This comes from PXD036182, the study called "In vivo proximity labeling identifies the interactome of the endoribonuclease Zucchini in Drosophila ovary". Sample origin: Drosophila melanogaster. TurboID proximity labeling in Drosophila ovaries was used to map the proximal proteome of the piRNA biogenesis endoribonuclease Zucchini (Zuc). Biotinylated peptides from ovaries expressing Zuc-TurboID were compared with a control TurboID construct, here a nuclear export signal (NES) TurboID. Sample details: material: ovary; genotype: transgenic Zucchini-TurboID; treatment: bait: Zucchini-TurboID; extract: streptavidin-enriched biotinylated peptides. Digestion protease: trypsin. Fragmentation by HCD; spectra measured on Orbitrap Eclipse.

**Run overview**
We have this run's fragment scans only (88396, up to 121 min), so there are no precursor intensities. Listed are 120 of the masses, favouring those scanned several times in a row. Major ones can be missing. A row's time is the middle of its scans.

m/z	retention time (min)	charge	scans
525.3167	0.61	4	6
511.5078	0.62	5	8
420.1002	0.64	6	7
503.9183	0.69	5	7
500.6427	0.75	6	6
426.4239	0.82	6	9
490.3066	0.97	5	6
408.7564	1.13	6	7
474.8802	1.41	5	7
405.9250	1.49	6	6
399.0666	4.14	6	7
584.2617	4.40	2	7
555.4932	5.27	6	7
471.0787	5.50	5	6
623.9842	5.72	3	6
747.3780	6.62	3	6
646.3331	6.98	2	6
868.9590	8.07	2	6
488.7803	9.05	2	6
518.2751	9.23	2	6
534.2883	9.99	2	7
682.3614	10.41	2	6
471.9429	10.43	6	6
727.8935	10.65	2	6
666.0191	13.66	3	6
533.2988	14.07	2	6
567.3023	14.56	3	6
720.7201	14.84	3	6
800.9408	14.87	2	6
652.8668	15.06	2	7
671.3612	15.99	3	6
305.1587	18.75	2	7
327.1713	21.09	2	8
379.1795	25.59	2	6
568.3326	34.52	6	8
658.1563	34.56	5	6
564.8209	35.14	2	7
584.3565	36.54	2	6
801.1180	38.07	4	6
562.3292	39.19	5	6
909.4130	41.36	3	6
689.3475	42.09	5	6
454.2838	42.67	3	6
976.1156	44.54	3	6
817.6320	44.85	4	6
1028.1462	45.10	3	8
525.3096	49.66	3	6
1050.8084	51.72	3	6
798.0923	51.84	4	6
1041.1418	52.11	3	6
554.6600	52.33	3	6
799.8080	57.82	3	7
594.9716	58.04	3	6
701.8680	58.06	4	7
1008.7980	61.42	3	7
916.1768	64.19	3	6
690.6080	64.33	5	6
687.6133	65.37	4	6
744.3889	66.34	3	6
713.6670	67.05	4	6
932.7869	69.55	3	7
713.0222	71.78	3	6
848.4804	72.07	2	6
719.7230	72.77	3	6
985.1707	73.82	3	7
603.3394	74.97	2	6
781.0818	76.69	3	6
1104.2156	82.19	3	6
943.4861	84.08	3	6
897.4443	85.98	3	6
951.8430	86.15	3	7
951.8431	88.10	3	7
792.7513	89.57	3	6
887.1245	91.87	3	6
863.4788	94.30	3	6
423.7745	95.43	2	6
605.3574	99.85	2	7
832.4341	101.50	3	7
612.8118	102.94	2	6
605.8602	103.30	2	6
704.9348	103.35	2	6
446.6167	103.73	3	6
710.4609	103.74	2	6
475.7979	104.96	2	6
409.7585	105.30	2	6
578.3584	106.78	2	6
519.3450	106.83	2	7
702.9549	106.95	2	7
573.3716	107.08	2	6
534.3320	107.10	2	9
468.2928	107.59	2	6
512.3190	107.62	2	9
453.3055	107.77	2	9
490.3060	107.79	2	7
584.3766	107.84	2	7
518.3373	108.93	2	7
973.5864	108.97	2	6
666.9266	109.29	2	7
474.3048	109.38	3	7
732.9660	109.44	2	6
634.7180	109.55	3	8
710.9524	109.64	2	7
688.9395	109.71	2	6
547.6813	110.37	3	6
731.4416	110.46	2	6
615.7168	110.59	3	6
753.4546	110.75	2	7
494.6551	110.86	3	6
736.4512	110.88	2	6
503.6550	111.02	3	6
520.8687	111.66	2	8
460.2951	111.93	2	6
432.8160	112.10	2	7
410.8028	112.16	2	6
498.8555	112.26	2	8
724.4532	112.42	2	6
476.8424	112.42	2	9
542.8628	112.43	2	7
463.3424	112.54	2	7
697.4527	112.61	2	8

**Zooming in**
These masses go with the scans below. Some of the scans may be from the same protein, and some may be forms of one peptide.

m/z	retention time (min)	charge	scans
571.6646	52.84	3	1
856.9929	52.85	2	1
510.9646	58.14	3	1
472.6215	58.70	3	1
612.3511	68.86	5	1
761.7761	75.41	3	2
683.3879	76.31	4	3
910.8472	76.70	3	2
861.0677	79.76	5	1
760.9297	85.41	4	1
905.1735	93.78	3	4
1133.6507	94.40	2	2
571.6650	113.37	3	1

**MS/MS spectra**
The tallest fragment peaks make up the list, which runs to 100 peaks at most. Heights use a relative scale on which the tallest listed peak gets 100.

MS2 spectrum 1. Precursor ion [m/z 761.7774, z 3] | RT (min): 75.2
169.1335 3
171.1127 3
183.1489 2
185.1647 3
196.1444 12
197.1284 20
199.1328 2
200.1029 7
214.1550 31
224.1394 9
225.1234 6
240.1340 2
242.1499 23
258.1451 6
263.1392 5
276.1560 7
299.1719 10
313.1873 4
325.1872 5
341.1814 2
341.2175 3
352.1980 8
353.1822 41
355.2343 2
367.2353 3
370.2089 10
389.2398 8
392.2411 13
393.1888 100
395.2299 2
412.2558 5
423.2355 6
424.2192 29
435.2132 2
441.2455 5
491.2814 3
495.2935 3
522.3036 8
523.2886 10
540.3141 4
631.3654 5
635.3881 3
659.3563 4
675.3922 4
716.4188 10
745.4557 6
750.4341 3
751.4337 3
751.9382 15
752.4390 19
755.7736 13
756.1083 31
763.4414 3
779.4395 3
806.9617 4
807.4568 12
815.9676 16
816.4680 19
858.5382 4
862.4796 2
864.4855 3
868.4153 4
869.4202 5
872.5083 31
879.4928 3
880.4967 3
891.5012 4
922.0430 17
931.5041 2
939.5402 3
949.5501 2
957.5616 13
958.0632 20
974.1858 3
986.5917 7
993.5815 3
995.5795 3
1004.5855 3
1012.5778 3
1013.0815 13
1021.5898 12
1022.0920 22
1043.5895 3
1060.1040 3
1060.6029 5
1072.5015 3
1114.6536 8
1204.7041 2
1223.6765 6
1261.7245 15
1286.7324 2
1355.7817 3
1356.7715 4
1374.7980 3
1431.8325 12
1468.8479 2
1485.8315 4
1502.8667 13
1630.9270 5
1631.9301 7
Leading candidate: QIQAVIQAGIFQQLRTVLEK
Confidence: 99%
Other contenders: nothing close
Protein: Importin subunit alpha (Pen, P52295)
Peak labels:
- int. AV, 171.1127
- int. QA, 200.1029
- a2, 214.1550
- b2-H2O, 224.1394
- b2-NH3, 225.1234
- b2, 242.1499
- y2-H2O, 258.1451
- y2, 276.1560
- int. QAV, 299.1719
- int. IQA, 313.1873
- int. VIQ, 341.2175
- b3-H2O, 352.1980
- b3-NH3, 353.1822
- b3, 370.2089
- y3, 389.2398
- int. IQAV, 412.2558
- b4-H2O, 423.2355
- b4-NH3, 424.2192
- b4, 441.2455
- b5-H2O, 522.3036
- b5-NH3, 523.2886
- b5, 540.3141
- y10++, 631.3654
- b6-H2O, 635.3881
- y12++, 716.4188
- y6, 745.4557
- y13++, 751.9382
- y13++ isotope, 752.4390
- parent-H2O+++, 755.7736
- parent-NH3+++, 756.1083
- b7-H2O, 763.4414
- y14-H2O++, 806.9617
- y14-NH3++, 807.4568
- y14++, 815.9676
- y14++ isotope, 816.4680
- y7, 858.5382
- y15++, 872.5083
- b9-H2O, 891.5012
- y16++, 922.0430
- b17-NH3++, 939.5402
- y17++, 957.5616
- y17++ isotope, 958.0632
- y8, 986.5917
- b18-H2O++, 995.5795
- b18++, 1004.5855
- y18-H2O++, 1012.5778
- y18-NH3++, 1013.0815
- y18++, 1021.5898
- y18++ isotope, 1022.0920
- b19-H2O++, 1060.1040
- b19-NH3++, 1060.6029
- y9, 1114.6536
- y10, 1261.7245
- y11, 1374.7980
- y12, 1431.8325
- y13-NH3, 1485.8315
- y13, 1502.8667
- y14, 1630.9270
- y14 isotope, 1631.9301

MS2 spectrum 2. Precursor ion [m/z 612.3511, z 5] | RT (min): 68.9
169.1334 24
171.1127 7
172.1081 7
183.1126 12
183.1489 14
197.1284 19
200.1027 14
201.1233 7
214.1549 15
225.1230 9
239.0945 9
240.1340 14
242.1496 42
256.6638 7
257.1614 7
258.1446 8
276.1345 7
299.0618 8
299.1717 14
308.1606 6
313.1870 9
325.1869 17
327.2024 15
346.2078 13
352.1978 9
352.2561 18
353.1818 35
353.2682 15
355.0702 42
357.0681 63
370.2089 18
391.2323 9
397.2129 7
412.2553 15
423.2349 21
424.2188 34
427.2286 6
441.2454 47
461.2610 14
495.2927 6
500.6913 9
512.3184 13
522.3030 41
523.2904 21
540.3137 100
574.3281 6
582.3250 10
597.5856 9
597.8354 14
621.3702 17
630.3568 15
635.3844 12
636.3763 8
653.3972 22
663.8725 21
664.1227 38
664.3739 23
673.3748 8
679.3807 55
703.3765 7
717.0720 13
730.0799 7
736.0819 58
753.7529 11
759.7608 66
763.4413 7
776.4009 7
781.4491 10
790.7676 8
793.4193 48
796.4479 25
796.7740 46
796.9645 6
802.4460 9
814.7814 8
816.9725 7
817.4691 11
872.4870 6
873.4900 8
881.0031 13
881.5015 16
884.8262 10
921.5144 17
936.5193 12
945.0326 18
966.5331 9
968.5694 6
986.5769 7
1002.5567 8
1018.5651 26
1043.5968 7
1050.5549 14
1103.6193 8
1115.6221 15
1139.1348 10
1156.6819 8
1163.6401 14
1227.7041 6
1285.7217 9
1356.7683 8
Compared with scan 1, this peptide measures about 774.41 Da heavier. Recurring here: scan 1's b2, b3, b4 and b5. Moved by the same mass, divided by the ion's charge: scan 1's y2 to 1050.5549 (y9 here), y3 to 1163.6401 (y10 here), y10++ to 1018.5651 (y17++ here), y12++ to 1103.6193 (y19++ here), y13++ to 1139.1348 (y20++ here).
Leading candidate: QIQAVIQAGIFQQLRTVLEKGDFKAQK
Confidence: 99%
Other contenders: nothing close
Protein: Importin subunit alpha (Pen, P52295)
Peak labels:
- int. AV, 171.1127
- int. QA-CO, 172.1081
- int. TV-H2O, 183.1126
- int. QA, 200.1027
- int. TV, 201.1233
- a2, 214.1549
- b2-NH3, 225.1230
- b2, 242.1496
- y2-H2O, 257.1614
- y2-NH3, 258.1446
- int. FQ, 276.1345
- int. QAV, 299.1717
- int. IQA, 313.1870
- y3, 346.2078
- b3-H2O, 352.1978
- b3-NH3, 353.1818
- b3, 370.2089
- y7++, 397.2129
- int. IQAV, 412.2553
- b4-H2O, 423.2349
- b4-NH3, 424.2188
- b4, 441.2454
- y8++, 461.2610
- a5, 512.3184
- b5-H2O, 522.3030
- b5-NH3, 523.2904
- b5, 540.3137
- y10++, 582.3250
- y5, 621.3702
- y16+++, 630.3568
- b6-H2O, 635.3844
- b6-NH3, 636.3763
- b6, 653.3972
- y12-H2O++, 673.3748
- y17+++, 679.3807
- y18+++, 717.0720
- y19+++, 736.0819
- y20+++, 759.7608
- b7-H2O, 763.4413
- b7, 781.4491
- y7, 793.4193
- y21+++, 802.4460
- y14++, 816.9725
- y14++ isotope, 817.4691
- y15-NH3++, 872.4870
- y15++, 881.0031
- y15++ isotope, 881.5015
- y8, 921.5144
- y16-NH3++, 936.5193
- y16++, 945.0326
- y17++, 1018.5651
- y9, 1050.5549
- y19++, 1103.6193
- y20++, 1139.1348
- y10, 1163.6401
- b24++, 1356.7683

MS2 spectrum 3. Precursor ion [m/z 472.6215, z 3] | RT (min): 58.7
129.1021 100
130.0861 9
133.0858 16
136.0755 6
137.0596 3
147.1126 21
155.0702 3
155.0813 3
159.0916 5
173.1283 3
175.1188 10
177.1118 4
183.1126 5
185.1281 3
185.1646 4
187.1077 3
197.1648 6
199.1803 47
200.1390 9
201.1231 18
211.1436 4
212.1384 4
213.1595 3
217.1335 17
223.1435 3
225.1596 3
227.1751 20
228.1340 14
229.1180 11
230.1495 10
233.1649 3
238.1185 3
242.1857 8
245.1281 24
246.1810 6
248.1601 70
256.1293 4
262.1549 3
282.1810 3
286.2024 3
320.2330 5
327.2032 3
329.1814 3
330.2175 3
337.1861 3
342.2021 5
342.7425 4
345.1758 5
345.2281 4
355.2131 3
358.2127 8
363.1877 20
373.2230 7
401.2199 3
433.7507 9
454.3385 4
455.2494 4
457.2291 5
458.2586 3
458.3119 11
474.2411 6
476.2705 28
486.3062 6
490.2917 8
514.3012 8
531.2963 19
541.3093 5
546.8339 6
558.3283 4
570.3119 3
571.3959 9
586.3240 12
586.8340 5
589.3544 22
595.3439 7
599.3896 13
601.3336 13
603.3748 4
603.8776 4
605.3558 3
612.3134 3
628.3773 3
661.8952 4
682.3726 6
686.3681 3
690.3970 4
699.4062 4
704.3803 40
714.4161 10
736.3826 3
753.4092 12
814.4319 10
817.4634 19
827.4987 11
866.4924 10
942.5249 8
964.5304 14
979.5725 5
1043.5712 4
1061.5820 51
Leading candidate: ILKPFIDLLDTK
Confidence: 99%
Other contenders: nothing close
Protein: Importin subunit alpha (Pen, P52295)
Peak labels:
- y1-H2O, 129.1021
- y1-NH3, 130.0861
- y1, 147.1126
- a2, 199.1803
- int. ID-CO, 201.1231
- int. PF-CO, 217.1335
- b2, 227.1751
- int. ID, 229.1180
- y2-H2O, 230.1495
- int. LK, 242.1857
- int. PF, 245.1281
- y2, 248.1601
- int. IDL, 342.2021
- y3-H2O, 345.1758
- int. PFI, 358.2127
- y3, 363.1877
- int. KPF, 373.2230
- int. DLLD, 457.2291
- y4-H2O, 458.2586
- y4, 476.2705
- int. LKPF, 486.3062
- y9++, 531.2963
- a5, 571.3959
- int. PFIDL, 586.3240
- y10-NH3++, 586.8340
- y5, 589.3544
- y10++, 595.3439
- b5, 599.3896
- y6-H2O, 686.3681
- int. PFIDLL, 699.4062
- y6, 704.3803
- y7, 817.4634
- b7, 827.4987
- y8, 964.5304
- y9-H2O, 1043.5712
- y9, 1061.5820

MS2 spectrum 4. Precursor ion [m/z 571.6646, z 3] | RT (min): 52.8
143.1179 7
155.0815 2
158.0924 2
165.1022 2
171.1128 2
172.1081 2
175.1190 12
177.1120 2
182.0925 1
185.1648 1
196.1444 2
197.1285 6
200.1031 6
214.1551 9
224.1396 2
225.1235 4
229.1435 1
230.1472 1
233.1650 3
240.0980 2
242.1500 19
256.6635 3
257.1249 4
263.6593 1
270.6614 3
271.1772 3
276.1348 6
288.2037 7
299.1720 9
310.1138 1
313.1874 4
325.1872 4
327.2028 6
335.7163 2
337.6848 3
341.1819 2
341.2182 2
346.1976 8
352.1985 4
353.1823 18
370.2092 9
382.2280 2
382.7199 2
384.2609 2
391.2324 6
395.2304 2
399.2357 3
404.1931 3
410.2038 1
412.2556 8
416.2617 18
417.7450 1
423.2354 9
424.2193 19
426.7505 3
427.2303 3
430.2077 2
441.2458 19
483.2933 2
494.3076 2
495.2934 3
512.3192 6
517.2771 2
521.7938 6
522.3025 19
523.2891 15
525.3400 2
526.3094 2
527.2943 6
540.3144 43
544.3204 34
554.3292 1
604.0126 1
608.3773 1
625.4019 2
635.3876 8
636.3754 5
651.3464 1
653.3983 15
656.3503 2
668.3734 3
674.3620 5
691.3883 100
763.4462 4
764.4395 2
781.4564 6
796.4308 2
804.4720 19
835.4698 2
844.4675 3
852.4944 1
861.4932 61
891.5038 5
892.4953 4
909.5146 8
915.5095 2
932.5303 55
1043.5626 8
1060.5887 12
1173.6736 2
Relative to scan 1, this peptide measures about 570.34 Da lighter. Recurring here: that scan's b2, b3, b4 and b5. Moved by the same mass: that scan's y6 to 175.1190 (y1 here), y7 to 288.2037 (y2 here), y8 to 416.2617 (y3 here), y9 to 544.3204 (y4 here), y10 to 691.3883 (y5 here).
Leading candidate: QIQAVIQAGIFQQLR
Confidence: 99%
Other contenders: nothing close
Protein: Importin subunit alpha (Pen, P52295)
Peak labels:
- int. AV-CO, 143.1179
- y1-NH3, 158.0924
- int. AV, 171.1128
- int. QA-CO, 172.1081
- y1, 175.1190
- int. QA, 200.1031
- a2, 214.1551
- b2-H2O, 224.1396
- b2-NH3, 225.1235
- b2, 242.1500
- int. QQ, 257.1249
- y2-NH3, 271.1772
- int. FQ, 276.1348
- y2, 288.2037
- int. QAV, 299.1720
- int. IQA, 313.1874
- y5-NH3++, 337.6848
- int. VIQ, 341.2182
- y5++, 346.1976
- b3-H2O, 352.1985
- b3-NH3, 353.1823
- b3, 370.2092
- y3-NH3, 399.2357
- int. FQQ, 404.1931
- int. IQAV, 412.2556
- y3, 416.2617
- b4-H2O, 423.2354
- b4-NH3, 424.2193
- b4, 441.2458
- a5, 512.3192
- int. IFQQ, 517.2771
- b5-H2O, 522.3025
- b5-NH3, 523.2891
- y4-H2O, 526.3094
- y4-NH3, 527.2943
- b5, 540.3144
- y4, 544.3204
- a6, 625.4019
- b6-H2O, 635.3876
- b6-NH3, 636.3754
- b6, 653.3983
- y5-NH3, 674.3620
- y5, 691.3883
- b7-H2O, 763.4462
- b7, 781.4564
- y6, 804.4720
- b8-NH3, 835.4698
- y7-NH3, 844.4675
- b8, 852.4944
- y7, 861.4932
- b9-H2O, 891.5038
- b9-NH3, 892.4953
- b9, 909.5146
- y8-NH3, 915.5095
- y8, 932.5303
- y9-NH3, 1043.5626
- y9, 1060.5887
- y10, 1173.6736

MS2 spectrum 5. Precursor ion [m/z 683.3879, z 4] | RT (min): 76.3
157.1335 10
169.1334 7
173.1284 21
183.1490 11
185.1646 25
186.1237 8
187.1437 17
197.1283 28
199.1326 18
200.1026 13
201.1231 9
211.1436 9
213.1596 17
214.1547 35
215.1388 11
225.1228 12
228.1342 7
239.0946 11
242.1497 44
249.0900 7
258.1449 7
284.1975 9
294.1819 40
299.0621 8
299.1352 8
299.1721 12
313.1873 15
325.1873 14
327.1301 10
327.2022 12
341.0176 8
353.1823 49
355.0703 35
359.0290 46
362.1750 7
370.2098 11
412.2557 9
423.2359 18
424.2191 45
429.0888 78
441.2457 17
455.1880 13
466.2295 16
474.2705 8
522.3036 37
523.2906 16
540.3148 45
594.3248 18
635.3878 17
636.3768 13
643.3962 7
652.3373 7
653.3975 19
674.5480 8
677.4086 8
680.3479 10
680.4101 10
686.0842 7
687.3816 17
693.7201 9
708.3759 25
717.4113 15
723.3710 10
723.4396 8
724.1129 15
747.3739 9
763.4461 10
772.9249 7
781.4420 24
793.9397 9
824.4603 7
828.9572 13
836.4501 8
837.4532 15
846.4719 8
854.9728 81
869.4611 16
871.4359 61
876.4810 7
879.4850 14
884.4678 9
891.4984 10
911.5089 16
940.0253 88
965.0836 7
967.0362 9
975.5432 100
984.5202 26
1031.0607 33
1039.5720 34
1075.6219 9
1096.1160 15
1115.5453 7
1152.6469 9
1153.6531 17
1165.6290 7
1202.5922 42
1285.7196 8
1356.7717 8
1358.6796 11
Relative to scan 2, this peptide measures about 327.20 Da lighter. Shared peaks include scan 2's b2, b3, b4, b5 and b6. Shifted by that mass: scan 2's y5 to 294.1819 (y2 here), y7 to 466.2295 (y4 here), y8 to 594.3248 (y5 here), y9 to 723.3710 (y6 here), y10 to 836.4501 (y7 here).
Leading candidate: QIQAVIQAGIFQQLRTVLEKGDFK
Confidence: 99%
Other contenders: nothing close
Protein: Importin subunit alpha (Pen, P52295)
Peak labels:
- int. TV-CO, 173.1284
- int. VI-CO, 185.1646
- int. KG, 186.1237
- int. QA, 200.1026
- int. TV, 201.1231
- int. VI, 213.1596
- a2, 214.1547
- b2-NH3, 225.1228
- b2, 242.1497
- int. EK, 258.1449
- int. AVI, 284.1975
- y2, 294.1819
- int. QAV, 299.1721
- int. IQA, 313.1873
- b3-NH3, 353.1823
- b3, 370.2098
- int. IQAV, 412.2557
- b4-H2O, 423.2359
- b4-NH3, 424.2191
- b4, 441.2457
- y4, 466.2295
- b5-H2O, 522.3036
- b5-NH3, 523.2906
- b5, 540.3148
- y5, 594.3248
- b6-H2O, 635.3878
- b6-NH3, 636.3768
- b6, 653.3975
- y12++, 717.4113
- y6, 723.3710
- b7-H2O, 763.4461
- y13-NH3++, 772.9249
- y7, 836.4501
- y14++, 854.9728
- b9-H2O, 891.4984
- y15++, 911.5089
- y16++, 940.0253
- y17-NH3++, 967.0362
- y17++, 975.5432
- y18-NH3++, 1031.0607
- y18++, 1039.5720
- y19++, 1096.1160
- b11-NH3, 1152.6469

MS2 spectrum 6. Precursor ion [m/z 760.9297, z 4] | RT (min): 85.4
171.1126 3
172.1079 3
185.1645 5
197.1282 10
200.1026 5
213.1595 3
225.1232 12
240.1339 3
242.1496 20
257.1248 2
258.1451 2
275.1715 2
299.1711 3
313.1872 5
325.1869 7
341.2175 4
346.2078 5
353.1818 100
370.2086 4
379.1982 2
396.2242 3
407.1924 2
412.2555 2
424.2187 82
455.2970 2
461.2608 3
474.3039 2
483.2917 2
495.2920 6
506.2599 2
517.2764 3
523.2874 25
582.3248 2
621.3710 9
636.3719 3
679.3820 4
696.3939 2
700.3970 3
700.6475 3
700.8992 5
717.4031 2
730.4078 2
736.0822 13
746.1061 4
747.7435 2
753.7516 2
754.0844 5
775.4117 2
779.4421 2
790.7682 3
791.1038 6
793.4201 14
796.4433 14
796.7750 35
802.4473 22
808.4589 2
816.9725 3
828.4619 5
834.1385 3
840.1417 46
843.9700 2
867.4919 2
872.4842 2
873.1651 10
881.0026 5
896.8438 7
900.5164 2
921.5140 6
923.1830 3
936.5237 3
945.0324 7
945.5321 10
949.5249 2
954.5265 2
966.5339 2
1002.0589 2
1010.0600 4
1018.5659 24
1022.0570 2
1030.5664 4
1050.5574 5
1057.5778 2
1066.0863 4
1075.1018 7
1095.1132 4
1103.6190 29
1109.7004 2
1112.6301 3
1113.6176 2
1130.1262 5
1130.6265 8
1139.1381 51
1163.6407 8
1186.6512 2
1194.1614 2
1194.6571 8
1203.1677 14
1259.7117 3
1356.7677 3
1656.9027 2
Compared with scan 2, the neutral mass is about 17.03 Da lighter. Recurring here: that scan's y15++, y16++, y17++, y17+++, y19++, y19+++, y20++ and y21+++. Shifted by that mass: that scan's b2 to 225.1232, b3 to 353.1818, b4 to 424.2187, b5 to 523.2874, b6 to 636.3719.
Leading candidate: [Gln->pyro-Glu]-QIQAVIQAGIFQQLRTVLEKGDFKAQK
Confidence: 99%
Other contenders: nothing close
Protein: Importin subunit alpha (Pen, P52295)
Peak labels:
- int. AV, 171.1126
- int. QA-CO, 172.1079
- int. VI-CO, 185.1645
- a2, 197.1282
- int. QA, 200.1026
- int. VI, 213.1595
- b2, 225.1232
- int. IQ, 242.1496
- int. QQ, 257.1248
- y2-NH3, 258.1451
- y2, 275.1715
- int. QAV, 299.1711
- int. IQA, 313.1872
- a3, 325.1869
- int. VIQ, 341.2175
- y3, 346.2078
- b3, 353.1818
- int. QQL, 370.2086
- a4, 396.2242
- b4-NH3, 407.1924
- int. IQAV, 412.2555
- b4, 424.2187
- y8++, 461.2608
- y4, 474.3039
- a5, 495.2920
- b5-NH3, 506.2599
- int. IFQQ, 517.2764
- b5, 523.2874
- y10++, 582.3248
- y5, 621.3710
- b6, 636.3719
- y17+++, 679.3820
- y19+++, 736.0822
- y7-H2O, 775.4117
- y7, 793.4201
- y21+++, 802.4473
- y14-NH3++, 808.4589
- y14++, 816.9725
- y22+++, 840.1417
- y15-NH3++, 872.4842
- y23+++, 873.1651
- y15++, 881.0026
- y24+++, 896.8438
- y8, 921.5140
- y16-NH3++, 936.5237
- y16++, 945.0324
- y16++ isotope, 945.5321
- y17-NH3++, 1010.0600
- y17++, 1018.5659
- y9, 1050.5574
- y18++, 1075.1018
- y19-NH3++, 1095.1132
- y19++, 1103.6190
- y20-H2O++, 1130.1262
- y20-NH3++, 1130.6265
- y20++, 1139.1381
- y10, 1163.6407
- y21-H2O++, 1194.1614
- y21-NH3++, 1194.6571
- y21++, 1203.1677
- y22++, 1259.7117

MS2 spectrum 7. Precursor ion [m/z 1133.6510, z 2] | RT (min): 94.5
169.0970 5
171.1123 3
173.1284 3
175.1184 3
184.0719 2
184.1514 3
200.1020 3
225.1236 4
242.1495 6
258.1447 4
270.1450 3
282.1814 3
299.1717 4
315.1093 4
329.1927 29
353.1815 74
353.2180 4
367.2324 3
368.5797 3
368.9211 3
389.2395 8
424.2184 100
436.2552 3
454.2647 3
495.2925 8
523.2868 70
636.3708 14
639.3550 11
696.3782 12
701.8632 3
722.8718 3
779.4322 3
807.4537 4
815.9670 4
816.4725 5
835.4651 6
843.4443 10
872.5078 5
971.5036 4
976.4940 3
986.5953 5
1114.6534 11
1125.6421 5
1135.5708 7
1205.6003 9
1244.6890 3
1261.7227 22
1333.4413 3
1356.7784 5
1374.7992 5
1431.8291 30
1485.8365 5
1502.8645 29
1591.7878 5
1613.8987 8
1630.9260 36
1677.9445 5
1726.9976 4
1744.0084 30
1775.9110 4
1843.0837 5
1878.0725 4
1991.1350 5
Relative to scan 1, this peptide measures about 17.02 Da lighter. Recurring here: scan 1's y9, y10, y11, y12, y13, y14, y14++ and y15++. Shifted by that mass: that scan's b2 to 225.1236, b3 to 353.1815, b4 to 424.2184, b5 to 523.2868.
Leading candidate: [Gln->pyro-Glu]-QIQAVIQAGIFQQLRTVLEK
Confidence: 99%
Other contenders: nothing close
Protein: Importin subunit alpha (Pen, P52295)
Peak labels:
- int. AV, 171.1123
- int. QA, 200.1020
- b2, 225.1236
- int. IQ, 242.1495
- y2-H2O, 258.1447
- int. QAV, 299.1717
- b3, 353.1815
- y3, 389.2395
- b4, 424.2184
- a5, 495.2925
- b5, 523.2868
- b6, 636.3708
- y14-NH3++, 807.4537
- y14++, 815.9670
- y14++ isotope, 816.4725
- b8, 835.4651
- y15++, 872.5078
- y8, 986.5953
- y9, 1114.6534
- y10-NH3, 1244.6890
- y10, 1261.7227
- y11, 1374.7992
- y12, 1431.8291
- y13-NH3, 1485.8365
- y13, 1502.8645
- y14-NH3, 1613.8987
- y14, 1630.9260
- b15, 1677.9445
- y15-NH3, 1726.9976
- y15, 1744.0084
- y16, 1843.0837
- b17, 1878.0725
- b18, 1991.1350

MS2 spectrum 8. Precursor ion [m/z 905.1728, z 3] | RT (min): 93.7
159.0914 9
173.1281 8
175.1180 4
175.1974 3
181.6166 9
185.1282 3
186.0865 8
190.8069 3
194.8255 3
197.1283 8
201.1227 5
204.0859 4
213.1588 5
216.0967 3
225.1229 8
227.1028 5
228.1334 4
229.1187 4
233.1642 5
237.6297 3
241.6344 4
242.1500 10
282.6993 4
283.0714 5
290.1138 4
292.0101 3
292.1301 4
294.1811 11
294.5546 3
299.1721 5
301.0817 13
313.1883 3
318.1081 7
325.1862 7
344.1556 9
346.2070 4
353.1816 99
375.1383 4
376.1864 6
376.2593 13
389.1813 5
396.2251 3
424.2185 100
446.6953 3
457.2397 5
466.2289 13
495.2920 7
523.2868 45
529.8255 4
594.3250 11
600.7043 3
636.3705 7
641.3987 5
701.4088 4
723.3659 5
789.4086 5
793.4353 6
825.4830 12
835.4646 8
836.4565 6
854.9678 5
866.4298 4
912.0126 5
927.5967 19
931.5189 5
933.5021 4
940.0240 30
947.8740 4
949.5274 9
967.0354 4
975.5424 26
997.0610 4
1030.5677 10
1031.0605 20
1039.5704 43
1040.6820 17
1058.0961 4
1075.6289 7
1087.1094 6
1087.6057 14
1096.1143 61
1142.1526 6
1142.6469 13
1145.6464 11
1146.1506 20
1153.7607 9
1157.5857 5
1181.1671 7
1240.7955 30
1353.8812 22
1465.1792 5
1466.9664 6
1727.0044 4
Relative to scan 5, the neutral mass is about 17.03 Da lighter. The peaks in common include that scan's y5, y6, y7, y14++, y16++, y17++, y18++ and y19++. Shifted by that mass: that scan's b2 to 225.1229, b3 to 353.1816, b4 to 424.2185, b5 to 523.2868, b6 to 636.3705.
Leading candidate: [Gln->pyro-Glu]-QIQAVIQAGIFQQLRTVLEKGDFK
Confidence: 99%
Other contenders: nothing close
Protein: Importin subunit alpha (Pen, P52295)
Peak labels:
- int. TV-CO, 173.1281
- a2, 197.1283
- int. TV, 201.1227
- int. VI, 213.1588
- b2, 225.1229
- int. IQ, 242.1500
- y2, 294.1811
- int. QAV, 299.1721
- int. IQA, 313.1883
- a3, 325.1862
- b3, 353.1816
- a4, 396.2251
- b4, 424.2185
- y4, 466.2289
- a5, 495.2920
- b5, 523.2868
- y5, 594.3250
- b6, 636.3705
- y6, 723.3659
- b8, 835.4646
- y7, 836.4565
- y14++, 854.9678
- y16-NH3++, 931.5189
- y16++, 940.0240
- y17-NH3++, 967.0354
- y17++, 975.5424
- y18-H2O++, 1030.5677
- y18-NH3++, 1031.0605
- y18++, 1039.5704
- y19-H2O++, 1087.1094
- y19-NH3++, 1087.6057
- y19++, 1096.1143
- y20++, 1145.6464
- y20++ isotope, 1146.1506
- y21++, 1181.1671

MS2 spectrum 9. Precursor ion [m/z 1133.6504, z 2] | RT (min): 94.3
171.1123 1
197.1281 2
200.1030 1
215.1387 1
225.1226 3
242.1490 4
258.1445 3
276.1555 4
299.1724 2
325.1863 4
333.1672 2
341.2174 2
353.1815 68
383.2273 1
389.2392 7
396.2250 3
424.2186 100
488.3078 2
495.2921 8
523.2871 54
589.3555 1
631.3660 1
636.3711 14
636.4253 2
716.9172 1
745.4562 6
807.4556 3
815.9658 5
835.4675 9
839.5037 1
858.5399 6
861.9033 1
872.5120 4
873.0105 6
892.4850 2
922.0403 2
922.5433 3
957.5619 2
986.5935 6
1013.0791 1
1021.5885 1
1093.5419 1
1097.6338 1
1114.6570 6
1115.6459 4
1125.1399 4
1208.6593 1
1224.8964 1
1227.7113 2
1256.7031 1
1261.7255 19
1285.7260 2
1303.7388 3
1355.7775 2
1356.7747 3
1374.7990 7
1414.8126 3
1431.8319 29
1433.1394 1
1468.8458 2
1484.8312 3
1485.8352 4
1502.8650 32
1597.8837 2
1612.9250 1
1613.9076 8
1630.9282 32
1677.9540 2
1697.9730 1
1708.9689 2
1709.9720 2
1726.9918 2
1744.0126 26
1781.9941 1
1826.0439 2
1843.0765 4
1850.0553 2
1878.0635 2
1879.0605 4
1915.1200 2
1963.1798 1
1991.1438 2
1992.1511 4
The same precursor as scan 7 and at about the same time. Shared peaks include that scan's y11, y12, y13, y14, y14++, y15, y15++ and y16.
Leading candidate: [Gln->pyro-Glu]-QIQAVIQAGIFQQLRTVLEK
Confidence: 99%
Other contenders: nothing close
Protein: Importin subunit alpha (Pen, P52295)
Peak labels:
- int. AV, 171.1123
- a2, 197.1281
- int. QA, 200.1030
- b2, 225.1226
- int. IQ, 242.1490
- y2-H2O, 258.1445
- y2, 276.1555
- int. QAV, 299.1724
- a3, 325.1863
- int. VIQ, 341.2174
- b3, 353.1815
- y3, 389.2392
- a4, 396.2250
- b4, 424.2186
- y4, 488.3078
- a5, 495.2921
- b5, 523.2871
- y5, 589.3555
- y10++, 631.3660
- b6, 636.3711
- y6, 745.4562
- y14-NH3++, 807.4556
- y14++, 815.9658
- b8, 835.4675
- y7, 858.5399
- y15++, 872.5120
- y15++ isotope, 873.0105
- b9, 892.4850
- y16++, 922.0403
- y16++ isotope, 922.5433
- y17++, 957.5619
- y8, 986.5935
- y18-NH3++, 1013.0791
- y18++, 1021.5885
- y9-NH3, 1097.6338
- y9, 1114.6570
- parent-NH3++, 1125.1399
- y10, 1261.7255
- y11, 1374.7990
- y12-NH3, 1414.8126
- y12, 1431.8319
- y13-NH3, 1485.8352
- y13, 1502.8650
- y14-H2O, 1612.9250
- y14-NH3, 1613.9076
- y14, 1630.9282
- b15, 1677.9540
- y15-NH3, 1726.9918
- y15, 1744.0126
- y16-NH3, 1826.0439
- y16, 1843.0765
- a17, 1850.0553
- b17, 1878.0635
- b17 isotope, 1879.0605
- b18, 1991.1438
- b18 isotope, 1992.1511

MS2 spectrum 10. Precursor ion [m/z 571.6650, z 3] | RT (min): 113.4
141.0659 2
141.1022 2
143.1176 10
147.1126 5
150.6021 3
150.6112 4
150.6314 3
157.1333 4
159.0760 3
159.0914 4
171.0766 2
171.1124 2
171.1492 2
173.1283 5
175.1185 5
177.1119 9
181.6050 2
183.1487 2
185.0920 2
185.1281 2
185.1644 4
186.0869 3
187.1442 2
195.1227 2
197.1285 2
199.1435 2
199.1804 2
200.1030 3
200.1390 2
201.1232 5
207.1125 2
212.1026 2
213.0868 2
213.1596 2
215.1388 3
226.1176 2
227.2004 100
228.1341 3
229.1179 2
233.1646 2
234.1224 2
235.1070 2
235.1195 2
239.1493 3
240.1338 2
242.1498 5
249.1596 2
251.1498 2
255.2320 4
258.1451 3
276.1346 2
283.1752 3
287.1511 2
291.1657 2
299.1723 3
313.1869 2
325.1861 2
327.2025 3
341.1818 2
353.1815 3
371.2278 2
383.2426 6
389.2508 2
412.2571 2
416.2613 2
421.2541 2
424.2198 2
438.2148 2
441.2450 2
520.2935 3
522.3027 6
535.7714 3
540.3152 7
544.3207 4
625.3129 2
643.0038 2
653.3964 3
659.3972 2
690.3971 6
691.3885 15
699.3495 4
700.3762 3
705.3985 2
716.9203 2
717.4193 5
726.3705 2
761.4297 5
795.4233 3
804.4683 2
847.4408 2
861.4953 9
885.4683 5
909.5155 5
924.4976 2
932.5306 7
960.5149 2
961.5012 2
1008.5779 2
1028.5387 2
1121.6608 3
The same precursor as scan 4, but 61 min later. Shared peaks include scan 4's b9, y1, y3, y4, y5, y6, y7 and y8.
Leading candidate: QIQAVIQAGIFQQLR
Confidence: 99%
Other contenders: nothing close
Protein: Importin subunit alpha (Pen, P52295)
Peak labels:
- y1, 175.1185
- b2, 242.1498
- b3-NH3, 353.1815
- y3, 416.2613
- b4-NH3, 424.2198
- b4, 441.2450
- b5-H2O, 522.3027
- b5, 540.3152
- y4, 544.3207
- b6, 653.3964
- y5, 691.3885
- y6, 804.4683
- y7, 861.4953
- b9, 909.5155
- y8, 932.5306

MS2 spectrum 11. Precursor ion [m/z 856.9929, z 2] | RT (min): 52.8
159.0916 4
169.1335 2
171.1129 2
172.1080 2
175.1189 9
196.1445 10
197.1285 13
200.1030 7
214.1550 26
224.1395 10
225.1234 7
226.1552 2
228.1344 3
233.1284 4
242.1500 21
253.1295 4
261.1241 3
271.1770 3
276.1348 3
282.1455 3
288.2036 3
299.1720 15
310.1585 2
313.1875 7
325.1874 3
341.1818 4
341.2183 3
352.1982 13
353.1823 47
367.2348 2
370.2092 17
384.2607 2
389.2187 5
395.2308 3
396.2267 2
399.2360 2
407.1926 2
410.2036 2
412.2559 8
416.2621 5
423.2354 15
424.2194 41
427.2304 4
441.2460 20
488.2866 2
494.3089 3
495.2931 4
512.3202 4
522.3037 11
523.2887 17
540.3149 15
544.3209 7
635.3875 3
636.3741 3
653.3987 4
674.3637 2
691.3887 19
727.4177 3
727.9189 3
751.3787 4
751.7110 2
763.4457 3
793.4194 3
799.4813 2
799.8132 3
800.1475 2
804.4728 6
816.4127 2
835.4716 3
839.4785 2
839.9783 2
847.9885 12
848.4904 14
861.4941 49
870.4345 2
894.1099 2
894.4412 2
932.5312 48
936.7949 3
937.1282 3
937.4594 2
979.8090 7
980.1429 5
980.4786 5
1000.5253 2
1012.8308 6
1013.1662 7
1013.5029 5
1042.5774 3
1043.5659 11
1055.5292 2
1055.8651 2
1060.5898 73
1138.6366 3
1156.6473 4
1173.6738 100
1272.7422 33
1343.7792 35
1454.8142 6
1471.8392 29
The same neutral mass as scan 4, at another charge and at about the same time. Recurring here: that scan's y3, y4, y5, y6, y7, y8, y9 and y10.
Leading candidate: QIQAVIQAGIFQQLR
Confidence: 99%
Other contenders: nothing close
Protein: Importin subunit alpha (Pen, P52295)
Peak labels:
- int. AV, 171.1129
- int. QA-CO, 172.1080
- y1, 175.1189
- int. QA, 200.1030
- a2, 214.1550
- b2-H2O, 224.1395
- b2-NH3, 225.1234
- b2, 242.1500
- y2-NH3, 271.1770
- int. FQ, 276.1348
- y2, 288.2036
- int. QAV, 299.1720
- int. IQA, 313.1875
- int. VIQ, 341.2183
- b3-H2O, 352.1982
- b3-NH3, 353.1823
- b3, 370.2092
- int. IFQ, 389.2187
- y3-NH3, 399.2360
- int. IQAV, 412.2559
- y3, 416.2621
- b4-H2O, 423.2354
- b4-NH3, 424.2194
- b4, 441.2460
- a5, 512.3202
- b5-H2O, 522.3037
- b5-NH3, 523.2887
- b5, 540.3149
- y4, 544.3209
- b6-H2O, 635.3875
- b6-NH3, 636.3741
- b6, 653.3987
- y5-NH3, 674.3637
- y5, 691.3887
- b7-H2O, 763.4457
- y6, 804.4728
- b8-NH3, 835.4716
- parent-H2O++, 847.9885
- parent-H2O++ isotope, 848.4904
- y7, 861.4941
- y8, 932.5312
- y9-NH3, 1043.5659
- y9, 1060.5898
- y10-NH3, 1156.6473
- y10, 1173.6738
- y11, 1272.7422
- y12, 1343.7792
- y13-NH3, 1454.8142
- y13, 1471.8392

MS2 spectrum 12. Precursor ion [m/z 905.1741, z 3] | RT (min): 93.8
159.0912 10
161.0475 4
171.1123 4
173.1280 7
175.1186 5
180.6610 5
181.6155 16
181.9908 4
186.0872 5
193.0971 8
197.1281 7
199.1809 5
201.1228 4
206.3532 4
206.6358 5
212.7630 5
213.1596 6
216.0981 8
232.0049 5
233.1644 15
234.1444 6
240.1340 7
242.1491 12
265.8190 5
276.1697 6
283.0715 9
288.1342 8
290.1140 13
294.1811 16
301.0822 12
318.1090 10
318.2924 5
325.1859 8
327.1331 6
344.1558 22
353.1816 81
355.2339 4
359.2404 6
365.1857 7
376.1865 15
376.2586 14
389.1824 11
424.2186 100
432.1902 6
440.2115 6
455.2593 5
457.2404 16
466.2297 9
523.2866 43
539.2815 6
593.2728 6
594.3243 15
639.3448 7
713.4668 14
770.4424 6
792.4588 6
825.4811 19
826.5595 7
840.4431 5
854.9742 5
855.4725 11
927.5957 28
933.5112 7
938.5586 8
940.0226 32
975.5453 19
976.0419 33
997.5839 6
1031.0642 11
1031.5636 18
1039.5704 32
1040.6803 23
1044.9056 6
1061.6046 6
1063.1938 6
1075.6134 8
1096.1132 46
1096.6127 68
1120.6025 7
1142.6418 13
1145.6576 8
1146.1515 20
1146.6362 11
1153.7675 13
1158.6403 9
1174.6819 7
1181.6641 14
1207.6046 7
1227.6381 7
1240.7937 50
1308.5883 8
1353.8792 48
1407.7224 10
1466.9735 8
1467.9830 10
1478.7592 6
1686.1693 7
The same precursor as scan 8 and at about the same time. The peaks in common include that scan's y4, y5, y14++, y16++, y17++, y18++, y19++ and y20++.
Leading candidate: [Gln->pyro-Glu]-QIQAVIQAGIFQQLRTVLEKGDFK
Confidence: 90%
Other contenders: nothing close
Protein: Importin subunit alpha (Pen, P52295)
Peak labels:
- a2, 197.1281
- int. AGI, 242.1491
- y2-H2O, 276.1697
- y2, 294.1811
- a3, 325.1859
- b3, 353.1816
- b4, 424.2186
- y4, 466.2297
- b5, 523.2866
- y5, 594.3243
- y14++, 854.9742
- y14++ isotope, 855.4725
- y16++, 940.0226
- y17++, 975.5453
- y17++ isotope, 976.0419
- y18-NH3++, 1031.0642
- y18-NH3++ isotope, 1031.5636
- y18++, 1039.5704
- y19++, 1096.1132
- y19++ isotope, 1096.6127
- y20++, 1145.6576
- y20++ isotope, 1146.1515

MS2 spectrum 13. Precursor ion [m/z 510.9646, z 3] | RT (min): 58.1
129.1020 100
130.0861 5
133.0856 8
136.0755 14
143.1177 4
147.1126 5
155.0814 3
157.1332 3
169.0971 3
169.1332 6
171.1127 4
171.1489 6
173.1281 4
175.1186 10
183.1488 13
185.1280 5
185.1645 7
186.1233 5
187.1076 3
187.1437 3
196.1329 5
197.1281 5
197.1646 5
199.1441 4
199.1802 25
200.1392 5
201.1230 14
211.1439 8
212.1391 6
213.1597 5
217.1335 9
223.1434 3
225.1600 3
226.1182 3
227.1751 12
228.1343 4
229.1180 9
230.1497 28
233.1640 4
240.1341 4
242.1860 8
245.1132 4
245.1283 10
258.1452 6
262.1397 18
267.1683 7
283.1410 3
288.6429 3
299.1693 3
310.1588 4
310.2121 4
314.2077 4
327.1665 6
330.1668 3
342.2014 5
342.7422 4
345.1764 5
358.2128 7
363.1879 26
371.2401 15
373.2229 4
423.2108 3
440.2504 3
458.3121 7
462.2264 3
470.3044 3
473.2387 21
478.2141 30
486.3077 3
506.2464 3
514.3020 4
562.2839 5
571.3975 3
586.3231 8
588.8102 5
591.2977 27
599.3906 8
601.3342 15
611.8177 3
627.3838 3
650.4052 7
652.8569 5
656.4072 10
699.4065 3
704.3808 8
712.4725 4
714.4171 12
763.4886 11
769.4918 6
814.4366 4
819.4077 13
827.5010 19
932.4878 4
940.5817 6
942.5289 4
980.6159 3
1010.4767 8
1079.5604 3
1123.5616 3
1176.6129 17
Compared with scan 3, the neutral mass is about 115.03 Da heavier. Shared peaks include scan 3's b2, b5 and b7. Shifted by that mass: that scan's y1 to 262.1397 (y2 here), y2 to 363.1879 (y3 here), y3 to 478.2141 (y4 here), y4 to 591.2977 (y5 here), y5 to 704.3808 (y6 here).
Leading candidate: ILKPFIDLLDTKD
Confidence: 99%
Other contenders: nothing close
Protein: Importin subunit alpha (Pen, P52295)
Peak labels:
- b3-H2O++, 169.1332
- a2, 199.1802
- b2, 227.1751
- y2-NH3, 245.1132
- y2, 262.1397
- int. LDT, 330.1668
- int. IDL, 342.2014
- y3-H2O, 345.1764
- int. PFI, 358.2128
- y3, 363.1879
- int. KPF, 373.2229
- int. PFID, 473.2387
- y4, 478.2141
- int. LKPF, 486.3077
- a5, 571.3975
- int. PFIDL, 586.3231
- y10++, 588.8102
- y5, 591.2977
- b5, 599.3906
- y11++, 652.8569
- int. PFIDLL, 699.4065
- y6, 704.3808
- b6, 712.4725
- y7, 819.4077
- b7, 827.5010
- y8, 932.4878
- b8, 940.5817
- y9, 1079.5604
- y10, 1176.6129

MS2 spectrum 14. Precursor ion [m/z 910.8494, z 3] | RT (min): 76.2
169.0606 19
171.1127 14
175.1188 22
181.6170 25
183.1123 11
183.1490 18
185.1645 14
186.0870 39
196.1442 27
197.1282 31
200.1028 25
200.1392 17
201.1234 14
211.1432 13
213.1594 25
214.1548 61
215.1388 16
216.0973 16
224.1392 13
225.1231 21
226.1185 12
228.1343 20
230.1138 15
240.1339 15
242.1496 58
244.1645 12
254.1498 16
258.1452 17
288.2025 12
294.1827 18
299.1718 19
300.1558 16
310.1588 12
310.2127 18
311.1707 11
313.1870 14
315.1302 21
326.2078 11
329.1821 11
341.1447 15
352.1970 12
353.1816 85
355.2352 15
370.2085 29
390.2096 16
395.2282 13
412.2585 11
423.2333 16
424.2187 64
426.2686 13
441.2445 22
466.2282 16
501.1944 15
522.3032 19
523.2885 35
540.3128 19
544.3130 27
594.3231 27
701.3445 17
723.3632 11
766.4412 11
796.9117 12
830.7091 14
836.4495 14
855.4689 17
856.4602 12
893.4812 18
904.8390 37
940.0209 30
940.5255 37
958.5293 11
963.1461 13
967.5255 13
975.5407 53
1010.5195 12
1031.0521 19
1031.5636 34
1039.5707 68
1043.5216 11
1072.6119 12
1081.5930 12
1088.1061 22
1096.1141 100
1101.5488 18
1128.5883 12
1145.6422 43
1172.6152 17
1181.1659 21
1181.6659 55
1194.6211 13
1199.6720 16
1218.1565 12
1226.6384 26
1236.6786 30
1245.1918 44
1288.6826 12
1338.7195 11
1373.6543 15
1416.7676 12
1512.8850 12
Same neutral mass as scan 5, in a different charge state and at about the same time. Recurring here: that scan's y4, y5, y6, y7, y16++, y17++, y18++ and y19++.
Leading candidate: QIQAVIQAGIFQQLRTVLEKGDFK
Confidence: 99%
Other contenders: nothing close
Protein: Importin subunit alpha (Pen, P52295)
Peak labels:
- int. AV, 171.1127
- int. TV-H2O, 183.1123
- int. VI-CO, 185.1645
- int. QA, 200.1028
- int. TV, 201.1234
- int. VI, 213.1594
- a2, 214.1548
- b2-H2O, 224.1392
- b2-NH3, 225.1231
- int. EK-H2O, 240.1339
- b2, 242.1496
- int. EK, 258.1452
- y2, 294.1827
- int. QAV, 299.1718
- int. IQA, 313.1870
- b3-H2O, 352.1970
- b3-NH3, 353.1816
- b3, 370.2085
- b4-H2O, 423.2333
- b4-NH3, 424.2187
- b4, 441.2445
- y4, 466.2282
- b5-H2O, 522.3032
- b5-NH3, 523.2885
- b5, 540.3128
- y5, 594.3231
- y6, 723.3632
- y7, 836.4495
- parent-H2O+++, 904.8390
- y16++, 940.0209
- y16++ isotope, 940.5255
- y17++, 975.5407
- y18-NH3++, 1031.0521
- y18++, 1039.5707
- y19++, 1096.1141
- y20++, 1145.6422
- y21++, 1181.1659
- y21++ isotope, 1181.6659
- y22-NH3++, 1236.6786
- y22++, 1245.1918

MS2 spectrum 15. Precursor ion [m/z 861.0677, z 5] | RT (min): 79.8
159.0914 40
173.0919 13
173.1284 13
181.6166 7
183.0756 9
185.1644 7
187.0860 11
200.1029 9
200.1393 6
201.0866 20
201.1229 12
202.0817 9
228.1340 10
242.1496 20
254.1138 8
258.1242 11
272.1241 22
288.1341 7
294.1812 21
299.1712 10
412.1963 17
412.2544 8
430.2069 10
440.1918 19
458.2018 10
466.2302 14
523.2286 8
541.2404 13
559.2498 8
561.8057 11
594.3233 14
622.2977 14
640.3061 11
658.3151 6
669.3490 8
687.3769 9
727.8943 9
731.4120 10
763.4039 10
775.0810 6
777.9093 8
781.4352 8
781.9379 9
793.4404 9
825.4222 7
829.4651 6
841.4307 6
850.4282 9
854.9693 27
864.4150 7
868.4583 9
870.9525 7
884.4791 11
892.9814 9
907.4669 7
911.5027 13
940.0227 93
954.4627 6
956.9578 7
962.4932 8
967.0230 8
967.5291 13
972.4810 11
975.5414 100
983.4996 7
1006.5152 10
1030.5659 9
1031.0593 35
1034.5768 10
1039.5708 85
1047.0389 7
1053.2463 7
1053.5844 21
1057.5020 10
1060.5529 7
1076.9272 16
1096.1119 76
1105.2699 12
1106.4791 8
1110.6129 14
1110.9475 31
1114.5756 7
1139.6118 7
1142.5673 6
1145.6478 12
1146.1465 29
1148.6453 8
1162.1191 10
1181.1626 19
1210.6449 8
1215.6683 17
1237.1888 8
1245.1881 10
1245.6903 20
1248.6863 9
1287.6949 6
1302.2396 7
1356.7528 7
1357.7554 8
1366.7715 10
Relative to scan 14, the neutral mass is about 1570.78 Da heavier. Shared peaks include that scan's y5, y16++, y17++, y18++, y19++, y20++, y21++ and y22++.
Leading candidate: EAAWTVSNITAGNQKQIQAVIQAGIFQQLRTVLEKGDFK
Confidence: 99%
Other contenders: nothing close
Protein: Importin subunit alpha (Pen, P52295)
Peak labels:
- W immonium, 159.0914
- a2, 173.0919
- int. TV-CO, 173.1284
- b2-H2O, 183.0756
- int. QA, 200.1029
- int. NI-CO, 200.1393
- b2, 201.0866
- int. TV, 201.1229
- int. SN, 202.0817
- int. NI, 228.1340
- int. QI, 242.1496
- b3-H2O, 254.1138
- int. AW, 258.1242
- b3, 272.1241
- int. WT, 288.1341
- y2, 294.1812
- int. QAV, 299.1712
- int. IQAV, 412.2544
- a4, 430.2069
- b4-H2O, 440.1918
- b4, 458.2018
- y4, 466.2302
- b5-H2O, 541.2404
- b5, 559.2498
- y5, 594.3233
- b6-H2O, 640.3061
- b6, 658.3151
- y13++, 781.4352
- y13++ isotope, 781.9379
- b16++, 850.4282
- y14++, 854.9693
- y15++, 911.5027
- y16++, 940.0227
- b9-H2O, 954.4627
- y17-NH3++, 967.0230
- y17-NH3++ isotope, 967.5291
- b9, 972.4810
- y17++, 975.5414
- b19++, 1006.5152
- y18-H2O++, 1030.5659
- y18-NH3++, 1031.0593
- y18++, 1039.5708
- b20-H2O++, 1047.0389
- y28+++, 1053.2463
- y28+++ isotope, 1053.5844
- y29+++, 1076.9272
- y19++, 1096.1119
- y30+++, 1110.6129
- y30+++ isotope, 1110.9475
- y20++, 1145.6478
- y20++ isotope, 1146.1465
- y21++, 1181.1626
- y22++, 1245.1881
- y22++ isotope, 1245.6903
- y24-H2O++, 1356.7528

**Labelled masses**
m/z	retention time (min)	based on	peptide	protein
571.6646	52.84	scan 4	QIQAVIQAGIFQQLR	Pen
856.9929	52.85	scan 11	QIQAVIQAGIFQQLR	Pen
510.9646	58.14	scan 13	ILKPFIDLLDTKD	Pen
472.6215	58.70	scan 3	ILKPFIDLLDTK	Pen
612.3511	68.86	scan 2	QIQAVIQAGIFQQLRTVLEKGDFKAQK	Pen
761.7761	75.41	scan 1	QIQAVIQAGIFQQLRTVLEK	Pen
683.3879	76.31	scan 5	QIQAVIQAGIFQQLRTVLEKGDFK	Pen
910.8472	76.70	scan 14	QIQAVIQAGIFQQLRTVLEKGDFK	Pen
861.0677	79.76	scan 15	EAAWTVSNITAGNQKQIQAVIQAGIFQQLRTVLEKGDFK	Pen
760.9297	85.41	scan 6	[Gln->pyro-Glu]-QIQAVIQAGIFQQLRTVLEKGDFKAQK	Pen
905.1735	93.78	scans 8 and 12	[Gln->pyro-Glu]-QIQAVIQAGIFQQLRTVLEKGDFK	Pen
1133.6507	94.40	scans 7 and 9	[Gln->pyro-Glu]-QIQAVIQAGIFQQLRTVLEK	Pen
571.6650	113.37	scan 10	QIQAVIQAGIFQQLR	Pen

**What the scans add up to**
- Scans 1, 2, 3, 4, 5, 6, 7, 8, 9, 10, 11, 12, 13, 14 and 15: 7 peptides of Importin subunit alpha (Pen, P52295). These scans cover residues 343-384 and 411-423 of its 522 residues.